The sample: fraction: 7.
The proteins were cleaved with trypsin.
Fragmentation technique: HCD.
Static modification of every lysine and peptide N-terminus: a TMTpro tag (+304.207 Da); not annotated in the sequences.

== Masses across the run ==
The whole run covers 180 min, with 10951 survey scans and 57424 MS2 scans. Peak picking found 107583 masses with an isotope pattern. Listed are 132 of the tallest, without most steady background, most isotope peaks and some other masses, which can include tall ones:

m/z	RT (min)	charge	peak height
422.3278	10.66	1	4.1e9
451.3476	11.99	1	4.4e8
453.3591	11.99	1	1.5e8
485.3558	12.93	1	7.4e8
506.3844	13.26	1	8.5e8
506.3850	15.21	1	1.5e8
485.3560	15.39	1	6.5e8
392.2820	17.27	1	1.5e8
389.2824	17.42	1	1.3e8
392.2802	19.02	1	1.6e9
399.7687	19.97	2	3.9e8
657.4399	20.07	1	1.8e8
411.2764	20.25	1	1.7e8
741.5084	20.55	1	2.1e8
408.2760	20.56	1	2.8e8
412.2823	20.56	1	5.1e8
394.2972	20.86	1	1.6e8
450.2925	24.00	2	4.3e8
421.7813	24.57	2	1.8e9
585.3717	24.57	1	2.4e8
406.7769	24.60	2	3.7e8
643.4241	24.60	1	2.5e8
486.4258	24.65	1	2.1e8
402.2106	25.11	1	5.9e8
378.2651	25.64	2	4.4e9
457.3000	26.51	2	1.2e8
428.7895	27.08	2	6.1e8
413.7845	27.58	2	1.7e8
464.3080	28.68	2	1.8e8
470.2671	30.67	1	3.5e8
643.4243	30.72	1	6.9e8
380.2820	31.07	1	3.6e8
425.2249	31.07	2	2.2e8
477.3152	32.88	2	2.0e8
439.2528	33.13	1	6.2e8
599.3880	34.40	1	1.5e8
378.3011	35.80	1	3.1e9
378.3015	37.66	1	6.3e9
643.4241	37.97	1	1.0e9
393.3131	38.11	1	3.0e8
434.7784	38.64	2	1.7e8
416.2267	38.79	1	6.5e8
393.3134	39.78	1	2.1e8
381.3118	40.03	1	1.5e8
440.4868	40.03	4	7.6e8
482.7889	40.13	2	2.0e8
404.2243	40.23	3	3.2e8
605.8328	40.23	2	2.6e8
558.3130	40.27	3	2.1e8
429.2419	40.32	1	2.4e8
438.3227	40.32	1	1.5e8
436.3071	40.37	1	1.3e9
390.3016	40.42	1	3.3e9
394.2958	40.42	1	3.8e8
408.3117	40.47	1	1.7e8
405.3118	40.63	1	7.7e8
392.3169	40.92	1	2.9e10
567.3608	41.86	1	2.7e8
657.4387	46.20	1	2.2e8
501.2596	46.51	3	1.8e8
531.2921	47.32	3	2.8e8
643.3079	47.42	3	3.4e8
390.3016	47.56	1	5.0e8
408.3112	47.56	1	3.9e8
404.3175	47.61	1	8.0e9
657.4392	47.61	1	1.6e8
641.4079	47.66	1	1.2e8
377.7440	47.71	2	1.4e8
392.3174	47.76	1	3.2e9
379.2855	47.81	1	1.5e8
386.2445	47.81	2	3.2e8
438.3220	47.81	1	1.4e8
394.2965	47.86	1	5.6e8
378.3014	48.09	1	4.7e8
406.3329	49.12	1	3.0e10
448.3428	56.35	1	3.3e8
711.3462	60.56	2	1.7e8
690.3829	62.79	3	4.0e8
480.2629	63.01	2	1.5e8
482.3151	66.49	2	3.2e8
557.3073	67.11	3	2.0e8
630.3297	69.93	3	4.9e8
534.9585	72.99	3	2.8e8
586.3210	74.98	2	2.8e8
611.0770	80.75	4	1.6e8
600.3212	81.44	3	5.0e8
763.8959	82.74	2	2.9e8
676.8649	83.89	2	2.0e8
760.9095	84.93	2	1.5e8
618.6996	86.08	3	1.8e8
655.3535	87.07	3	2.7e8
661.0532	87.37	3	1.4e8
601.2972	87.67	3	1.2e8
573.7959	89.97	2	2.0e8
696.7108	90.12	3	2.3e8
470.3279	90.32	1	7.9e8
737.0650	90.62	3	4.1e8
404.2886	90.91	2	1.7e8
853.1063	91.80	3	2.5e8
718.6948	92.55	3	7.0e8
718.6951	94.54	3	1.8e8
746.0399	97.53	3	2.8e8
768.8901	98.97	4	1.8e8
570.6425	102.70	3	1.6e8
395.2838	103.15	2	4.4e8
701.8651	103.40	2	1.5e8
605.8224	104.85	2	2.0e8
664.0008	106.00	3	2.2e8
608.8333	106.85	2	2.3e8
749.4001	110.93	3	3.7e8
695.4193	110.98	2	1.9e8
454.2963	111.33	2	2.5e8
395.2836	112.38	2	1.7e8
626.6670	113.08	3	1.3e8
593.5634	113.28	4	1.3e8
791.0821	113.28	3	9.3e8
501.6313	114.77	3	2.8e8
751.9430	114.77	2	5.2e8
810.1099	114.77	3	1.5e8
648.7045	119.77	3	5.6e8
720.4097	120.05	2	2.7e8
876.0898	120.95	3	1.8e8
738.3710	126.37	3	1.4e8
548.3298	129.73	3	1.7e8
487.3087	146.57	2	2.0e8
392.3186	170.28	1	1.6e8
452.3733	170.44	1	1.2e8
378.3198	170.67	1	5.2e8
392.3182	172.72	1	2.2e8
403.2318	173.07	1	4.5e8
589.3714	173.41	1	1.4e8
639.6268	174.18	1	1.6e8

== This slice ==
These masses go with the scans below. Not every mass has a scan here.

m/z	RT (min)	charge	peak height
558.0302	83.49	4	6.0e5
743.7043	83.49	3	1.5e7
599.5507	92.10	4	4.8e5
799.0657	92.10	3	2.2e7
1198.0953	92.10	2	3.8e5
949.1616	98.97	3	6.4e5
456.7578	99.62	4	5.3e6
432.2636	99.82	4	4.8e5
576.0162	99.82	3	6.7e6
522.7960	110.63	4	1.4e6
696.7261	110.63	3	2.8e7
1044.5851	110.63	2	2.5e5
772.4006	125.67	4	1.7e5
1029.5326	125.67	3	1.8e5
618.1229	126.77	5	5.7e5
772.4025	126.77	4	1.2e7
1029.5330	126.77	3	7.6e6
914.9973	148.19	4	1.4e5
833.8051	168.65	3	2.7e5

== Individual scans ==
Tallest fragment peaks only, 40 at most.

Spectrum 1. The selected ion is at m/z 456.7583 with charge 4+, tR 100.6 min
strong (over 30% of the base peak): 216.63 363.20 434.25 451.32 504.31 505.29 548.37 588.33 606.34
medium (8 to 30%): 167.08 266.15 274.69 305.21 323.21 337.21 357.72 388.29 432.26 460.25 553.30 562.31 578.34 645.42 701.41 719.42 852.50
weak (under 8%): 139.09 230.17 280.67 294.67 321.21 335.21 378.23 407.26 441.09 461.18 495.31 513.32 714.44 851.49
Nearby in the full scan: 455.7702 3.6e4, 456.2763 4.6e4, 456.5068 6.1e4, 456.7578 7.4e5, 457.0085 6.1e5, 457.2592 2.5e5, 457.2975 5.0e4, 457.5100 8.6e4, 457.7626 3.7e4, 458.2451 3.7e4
Candidate sequences:
* EATLPPVS(+79.97)PPK (99%)
Matched peaks: y2++ = 274.69 | whole tag = 305.21 | y3++ = 323.21 | y4-H3PO4++ = 357.72 | y5-H3PO4++ = 407.26 | p-H3PO4++++ = 432.26 | b1 = 434.25 | y1 = 451.32 | internal PPVS(+79.97) = 461.18 | y7-H3PO4++ = 504.31 | b2 = 505.29 | y2 = 548.37 | y7++ = 553.30 | a3 = 578.34 | b3-H2O = 588.33 | b3 = 606.34 | y3 = 645.42 | b4-H2O = 701.41 | y4-H3PO4 = 714.44 | b4 = 719.42

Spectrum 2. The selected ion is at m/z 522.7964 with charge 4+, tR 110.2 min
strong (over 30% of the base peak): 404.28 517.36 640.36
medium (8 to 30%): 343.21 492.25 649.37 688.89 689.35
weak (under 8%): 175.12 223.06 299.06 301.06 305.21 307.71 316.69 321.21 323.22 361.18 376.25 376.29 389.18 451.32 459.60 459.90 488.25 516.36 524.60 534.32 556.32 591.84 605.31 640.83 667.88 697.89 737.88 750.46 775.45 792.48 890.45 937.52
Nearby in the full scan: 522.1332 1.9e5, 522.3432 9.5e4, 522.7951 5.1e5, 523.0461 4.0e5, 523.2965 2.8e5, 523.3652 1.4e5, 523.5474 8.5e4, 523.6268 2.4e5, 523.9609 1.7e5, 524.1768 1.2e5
Candidate sequences:
* VLPPPAGYVPIRT(+79.97)PAR (95%)
Matched peaks: y1 = 175.12 | whole tag = 305.21 | y3 = 343.21 | a1 = 376.29 | internal PAGY = 389.18 | b1 = 404.28 | y12+++ = 459.90 | internal PAGYV = 488.25 | y13+++ = 492.25 | b2 = 517.36 | y14+++ = 524.60 | y10-H3PO4++ = 556.32 | y11-H3PO4++ = 591.84 | y10++ = 605.31 | y12-H3PO4++ = 640.36 | y11++ = 640.83 | y13-H3PO4++ = 688.89 | y12++ = 689.35 | y13++ = 737.88 | y7-H3PO4 = 792.48 | y7 = 890.45

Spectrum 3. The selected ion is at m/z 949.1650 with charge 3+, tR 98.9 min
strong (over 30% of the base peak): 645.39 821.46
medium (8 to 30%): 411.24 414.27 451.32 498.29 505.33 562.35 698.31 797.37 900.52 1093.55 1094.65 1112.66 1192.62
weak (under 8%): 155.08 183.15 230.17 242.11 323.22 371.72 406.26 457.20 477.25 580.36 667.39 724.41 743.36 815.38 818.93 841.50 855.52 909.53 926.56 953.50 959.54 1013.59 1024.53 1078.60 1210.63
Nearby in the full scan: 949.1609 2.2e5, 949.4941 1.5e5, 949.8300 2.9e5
Candidate sequences:
* TVGT(+79.97)PIASVPGSTNTGTVPGSEK (98%)
Matched peaks: internal PG = 155.08 | internal PGS = 242.11 | b1 = 406.26 | y5++ = 411.24 | y1 = 451.32 | internal PGSTN = 457.20 | b2 = 505.33 | b3 = 562.35 | y2 = 580.36 | b4-H3PO4 = 645.39 | y3 = 667.39 | y4 = 724.41 | b4 = 743.36 | y5 = 821.46 | b6-H3PO4 = 855.52 | b7-H3PO4 = 926.56 | b6 = 953.50 | b8-H3PO4 = 1013.59 | b7 = 1024.53 | y8 = 1078.60 | b8-H2O = 1093.55 | b9-H3PO4 = 1112.66 | b9-H2O = 1192.62 | b9 = 1210.63

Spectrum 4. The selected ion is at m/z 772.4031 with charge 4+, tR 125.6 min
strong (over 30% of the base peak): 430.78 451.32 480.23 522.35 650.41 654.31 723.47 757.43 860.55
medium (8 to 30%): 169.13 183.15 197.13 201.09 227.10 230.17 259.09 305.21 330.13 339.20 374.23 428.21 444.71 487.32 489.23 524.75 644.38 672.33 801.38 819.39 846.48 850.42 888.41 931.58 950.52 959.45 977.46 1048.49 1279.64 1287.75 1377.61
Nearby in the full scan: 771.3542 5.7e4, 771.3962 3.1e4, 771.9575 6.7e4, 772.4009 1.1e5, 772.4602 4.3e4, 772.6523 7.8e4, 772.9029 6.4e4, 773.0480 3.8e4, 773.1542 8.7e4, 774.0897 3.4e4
Candidate sequences:
* T(+79.97)VSFSAAEEAPVPEPSTAAPLQAK (90%)
* TVS(+79.97)FSAAEEAPVPEPSTAAPLQAK (5%)
Matched peaks (first sequence): internal PV-CO = 169.13 | internal PV = 197.13 | internal AE = 201.09 | internal PE = 227.10 | internal EE = 259.09 | whole tag = 305.21 | internal AEE = 330.13 | internal PLQ = 339.20 | internal PSTAA = 428.21 | y5++ = 430.78 | y1 = 451.32 | b2-H3PO4 = 487.32 | y2 = 522.35 | y10++ = 644.38 | y3 = 650.41 | b3-H2O = 654.31 | b3 = 672.33 | y12++ = 757.43 | b4-H2O = 801.38 | b4 = 819.39 | y14-H2O++ = 846.48 | y5 = 860.55 | b5-H2O = 888.41 | y6 = 931.58 | b7-H3PO4 = 950.52 | b6-H2O = 959.45 | b6 = 977.46 | b7 = 1048.49 | b10-H3PO4 = 1279.64 | y10 = 1287.75 | b10 = 1377.61

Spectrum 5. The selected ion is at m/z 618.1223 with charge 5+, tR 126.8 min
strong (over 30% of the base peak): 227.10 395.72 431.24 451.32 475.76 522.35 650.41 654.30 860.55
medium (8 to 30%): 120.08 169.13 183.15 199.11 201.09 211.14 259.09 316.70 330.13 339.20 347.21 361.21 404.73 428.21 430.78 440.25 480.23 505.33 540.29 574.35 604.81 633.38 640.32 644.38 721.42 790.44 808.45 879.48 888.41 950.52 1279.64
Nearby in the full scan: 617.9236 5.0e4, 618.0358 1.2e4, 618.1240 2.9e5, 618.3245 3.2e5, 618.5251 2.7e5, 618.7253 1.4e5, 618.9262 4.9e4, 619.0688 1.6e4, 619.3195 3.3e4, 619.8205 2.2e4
The same neutral mass as scan 4, at another charge. A modification may sit on another residue here, which would move the fragments between the two sites. Shared peaks include scan 4's y1, y2, y3, y5, y5++ and y10++.
Candidate sequences:
* TVS(+79.97)FSAAEEAPVPEPSTAAPLQAK (90%)
* T(+79.97)VSFSAAEEAPVPEPSTAAPLQAK (10%)
Matched peaks (first sequence): Imm-F = 120.08 | internal PL-CO = 183.15 | internal PE-CO = 199.11 | internal AE = 201.09 | internal PL = 211.14 | internal PE = 227.10 | internal EE = 259.09 | internal AEE = 330.13 | internal PLQ = 339.20 | internal PSTAA = 428.21 | y5++ = 430.78 | y1 = 451.32 | b2 = 505.33 | y2 = 522.35 | b3-H3PO4 = 574.35 | y3-NH3 = 633.38 | y10++ = 644.38 | y3 = 650.41 | b4-H3PO4 = 721.42 | b5-H3PO4 = 808.45 | y5 = 860.55 | b6-H3PO4 = 879.48 | b5-H2O = 888.41 | b7-H3PO4 = 950.52 | b10-H3PO4 = 1279.64

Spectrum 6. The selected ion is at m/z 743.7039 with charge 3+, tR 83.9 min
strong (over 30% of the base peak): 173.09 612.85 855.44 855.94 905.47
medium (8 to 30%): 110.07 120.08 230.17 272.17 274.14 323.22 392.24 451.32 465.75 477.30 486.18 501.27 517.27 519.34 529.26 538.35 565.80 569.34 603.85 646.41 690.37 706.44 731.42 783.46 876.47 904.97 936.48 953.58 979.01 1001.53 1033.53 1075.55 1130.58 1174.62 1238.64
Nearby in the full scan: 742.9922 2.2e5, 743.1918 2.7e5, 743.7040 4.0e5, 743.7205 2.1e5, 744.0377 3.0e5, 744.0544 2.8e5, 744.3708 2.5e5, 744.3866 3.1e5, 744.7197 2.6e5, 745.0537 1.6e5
Candidate sequences:
* LLDHM(+15.99)APPPVAEQAS(+79.97)PR (90%)
Matched peaks: Imm-H = 110.07 | y2 = 272.17 | b4++ = 392.24 | b5++ = 465.75 | b6++ = 501.27 | y10-H3PO4++ = 517.27 | y11-H3PO4++ = 565.80 | b3 = 646.41 | b4 = 783.46 | y9-H3PO4 = 936.48 | b16-H3PO4++ = 979.01 | b6 = 1001.53 | y10-H3PO4 = 1033.53 | y11-H3PO4 = 1130.58

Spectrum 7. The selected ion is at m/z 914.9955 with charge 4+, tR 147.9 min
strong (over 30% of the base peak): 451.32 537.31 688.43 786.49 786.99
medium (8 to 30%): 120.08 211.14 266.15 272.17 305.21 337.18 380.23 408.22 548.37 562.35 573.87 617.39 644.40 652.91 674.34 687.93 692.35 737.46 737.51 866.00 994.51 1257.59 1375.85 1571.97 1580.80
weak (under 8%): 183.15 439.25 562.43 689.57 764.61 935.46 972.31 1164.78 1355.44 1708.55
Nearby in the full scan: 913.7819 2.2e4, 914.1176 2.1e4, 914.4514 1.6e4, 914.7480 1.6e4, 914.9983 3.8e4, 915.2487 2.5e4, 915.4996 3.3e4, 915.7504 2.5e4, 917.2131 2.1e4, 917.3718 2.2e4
Candidate sequences:
* KPAAGLSAAPVPPAAAPLLDFS(+79.97)SDSVPPAPR isolated at M+1 (35%)
* KPAAGLSAAPVPPAAAPLLDFSSDS(+79.97)VPPAPR isolated at M+1 (30%)
* KPAAGLSAAPVPPAAAPLLDFSS(+79.97)DSVPPAPR isolated at M+1 (25%)
Matched peaks (first sequence): Imm-F = 120.08 | internal PL-CO = 183.15 | internal PL = 211.14 | internal PPA = 266.15 | y2 = 272.17 | whole tag = 305.21 | internal PPAA = 337.18 | internal PPAAA = 408.22 | internal PLLD = 439.25 | y5 = 537.31 | b6++ = 573.87 | b7++ = 617.39 | b8++ = 652.91 | b9++ = 688.43 | b1 = 737.51 | b11++ = 786.49 | b11++ isotope = 786.99 | b9 = 1375.85 | b11 = 1571.97

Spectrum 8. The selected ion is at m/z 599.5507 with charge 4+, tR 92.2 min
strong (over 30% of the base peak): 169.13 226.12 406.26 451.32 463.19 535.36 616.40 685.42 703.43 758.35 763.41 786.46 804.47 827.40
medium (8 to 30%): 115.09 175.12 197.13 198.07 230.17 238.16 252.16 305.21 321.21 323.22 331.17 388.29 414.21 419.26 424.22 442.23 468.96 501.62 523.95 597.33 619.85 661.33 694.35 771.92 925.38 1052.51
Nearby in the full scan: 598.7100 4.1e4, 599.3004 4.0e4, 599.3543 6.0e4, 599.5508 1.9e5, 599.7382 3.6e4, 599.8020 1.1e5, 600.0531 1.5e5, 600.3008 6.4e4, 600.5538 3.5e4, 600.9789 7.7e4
Candidate sequences:
* TPISTPVSGTPQPS(+79.97)PM(+15.99)IER (90%)
Matched peaks: internal PV-CO = 169.13 | y1 = 175.12 | internal PV = 197.13 | internal PQ = 226.12 | whole tag = 305.21 | y5++ = 331.17 | b1 = 406.26 | y7-H3PO4++ = 414.21 | internal TPQP = 424.22 | internal PVSGT = 442.23 | y7++ = 463.19 | y5-CH4SO = 597.33 | b3 = 616.40 | y5 = 661.33 | b4-H2O = 685.42 | b4 = 703.43 | b5-H2O = 786.46 | b5 = 804.47 | y7-H3PO4 = 827.40 | y7 = 925.38 | y9-H3PO4 = 1052.51

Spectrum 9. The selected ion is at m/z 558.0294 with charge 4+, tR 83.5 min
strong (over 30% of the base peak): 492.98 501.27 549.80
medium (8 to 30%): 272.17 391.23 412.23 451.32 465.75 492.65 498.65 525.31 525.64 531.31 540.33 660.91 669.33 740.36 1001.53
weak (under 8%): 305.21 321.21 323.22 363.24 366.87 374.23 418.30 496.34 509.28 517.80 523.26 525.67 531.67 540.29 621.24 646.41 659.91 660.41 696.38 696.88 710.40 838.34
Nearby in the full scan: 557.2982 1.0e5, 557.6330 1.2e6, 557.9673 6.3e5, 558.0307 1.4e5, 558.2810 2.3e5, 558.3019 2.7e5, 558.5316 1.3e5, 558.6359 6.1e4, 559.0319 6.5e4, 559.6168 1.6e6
The same neutral mass as scan 6, in a different charge state and at about the same time. The peaks in common include scan 6's b3, b5++, b6, b6++ and y2.
Candidate sequences:
* LLDHM(+15.99)APPPVAEQAS(+79.97)PR (98%)
Matched peaks: y2 = 272.17 | whole tag = 305.21 | internal PPPV = 391.23 | y4-H3PO4 = 412.23 | b1 = 418.30 | b5++ = 465.75 | b6++ = 501.27 | y5-H3PO4 = 540.29 | b7++ = 549.80 | y5-NH3 = 621.24 | b3 = 646.41 | y6-H3PO4 = 669.33 | b10++ = 696.38 | b10++ isotope = 696.88 | y7-H3PO4 = 740.36 | y7 = 838.34 | b6 = 1001.53

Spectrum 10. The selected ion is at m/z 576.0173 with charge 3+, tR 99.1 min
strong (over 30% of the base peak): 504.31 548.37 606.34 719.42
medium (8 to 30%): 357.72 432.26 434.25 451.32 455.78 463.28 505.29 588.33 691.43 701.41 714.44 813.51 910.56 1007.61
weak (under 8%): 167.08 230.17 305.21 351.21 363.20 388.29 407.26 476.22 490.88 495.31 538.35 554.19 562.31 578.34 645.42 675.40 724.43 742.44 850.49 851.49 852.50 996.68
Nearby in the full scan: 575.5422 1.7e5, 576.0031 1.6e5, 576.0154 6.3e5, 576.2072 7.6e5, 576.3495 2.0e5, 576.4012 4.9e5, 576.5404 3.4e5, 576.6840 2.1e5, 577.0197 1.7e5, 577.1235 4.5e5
Compared with scan 1, this peptide measures about 97.97 Da lighter. Recurring here: scan 1's b1, b2, b3, b4, y1, y2 and y3. Moved by the same mass, divided by the ion's charge: scan 1's y7++ to 504.31.
Candidate sequences:
* EATLPPVS(-18.01)PPK (90%)
Matched peaks: internal S(-18.01)P = 167.08 | whole tag = 305.21 | y4++ = 357.72 | internal PPVS(-18.01) = 363.20 | y5++ = 407.26 | b1 = 434.25 | y1 = 451.32 | y6++ = 455.78 | y7-H2O++ = 495.31 | y7++ = 504.31 | b2 = 505.29 | y2 = 548.37 | a3 = 578.34 | b3-H2O = 588.33 | b3 = 606.34 | y3 = 645.42 | a4 = 691.43 | b4-H2O = 701.41 | y4 = 714.44 | b4 = 719.42 | y5 = 813.51 | y6 = 910.56 | y7 = 1007.61

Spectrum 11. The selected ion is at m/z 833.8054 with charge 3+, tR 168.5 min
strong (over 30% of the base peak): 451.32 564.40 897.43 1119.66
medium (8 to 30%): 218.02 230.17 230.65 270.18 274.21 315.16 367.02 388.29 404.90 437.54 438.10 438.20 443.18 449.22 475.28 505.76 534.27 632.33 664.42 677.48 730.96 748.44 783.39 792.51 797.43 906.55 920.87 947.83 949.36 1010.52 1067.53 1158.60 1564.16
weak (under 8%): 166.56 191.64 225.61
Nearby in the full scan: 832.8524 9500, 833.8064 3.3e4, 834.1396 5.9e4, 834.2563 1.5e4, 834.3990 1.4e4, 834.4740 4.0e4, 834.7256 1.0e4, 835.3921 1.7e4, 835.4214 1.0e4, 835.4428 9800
Candidate sequences:
* TS(+79.97)PINLGLTVNVNDLLK (90%)
* T(+79.97)SPINLGLTVNVNDLLK (5%)
Matched peaks (first sequence): internal TVN = 315.16 | internal NVND = 443.18 | y1 = 451.32 | b2-H3PO4 = 475.28 | y2 = 564.40 | y3 = 677.48 | b4 = 783.39 | y4 = 792.51 | b5 = 897.43 | y5 = 906.55 | b6 = 1010.52 | b7 = 1067.53 | y7 = 1119.66

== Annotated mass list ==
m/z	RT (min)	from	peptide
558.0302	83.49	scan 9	LLDHM(+15.99)APPPVAEQAS(+79.97)PR
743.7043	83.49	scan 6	LLDHM(+15.99)APPPVAEQAS(+79.97)PR
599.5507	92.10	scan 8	TPISTPVSGTPQPS(+79.97)PM(+15.99)IER
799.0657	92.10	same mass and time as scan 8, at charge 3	TPISTPVSGTPQPS(+79.97)PM(+15.99)IER
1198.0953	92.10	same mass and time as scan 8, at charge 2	TPISTPVSGTPQPS(+79.97)PM(+15.99)IER
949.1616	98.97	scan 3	TVGT(+79.97)PIASVPGSTNTGTVPGSEK
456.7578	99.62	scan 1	EATLPPVS(+79.97)PPK
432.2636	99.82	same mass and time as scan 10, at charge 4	EATLPPVS(-18.01)PPK
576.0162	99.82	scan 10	EATLPPVS(-18.01)PPK
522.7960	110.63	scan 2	VLPPPAGYVPIRT(+79.97)PAR
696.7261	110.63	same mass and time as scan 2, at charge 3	VLPPPAGYVPIRT(+79.97)PAR
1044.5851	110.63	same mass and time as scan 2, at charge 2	VLPPPAGYVPIRT(+79.97)PAR
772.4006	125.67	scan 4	T(+79.97)VSFSAAEEAPVPEPSTAAPLQAK (site uncertain)
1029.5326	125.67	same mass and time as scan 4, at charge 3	T(+79.97)VSFSAAEEAPVPEPSTAAPLQAK (site uncertain)
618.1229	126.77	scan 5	TVS(+79.97)FSAAEEAPVPEPSTAAPLQAK (site uncertain)
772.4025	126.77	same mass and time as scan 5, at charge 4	TVS(+79.97)FSAAEEAPVPEPSTAAPLQAK (site uncertain)
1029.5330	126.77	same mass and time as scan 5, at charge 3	TVS(+79.97)FSAAEEAPVPEPSTAAPLQAK (site uncertain)
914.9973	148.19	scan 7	KPAAGLSAAPVPPAAAPLLDFS(+79.97)SDSVPPAPR isolated at M+1 (site uncertain)
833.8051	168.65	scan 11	TS(+79.97)PINLGLTVNVNDLLK (site uncertain)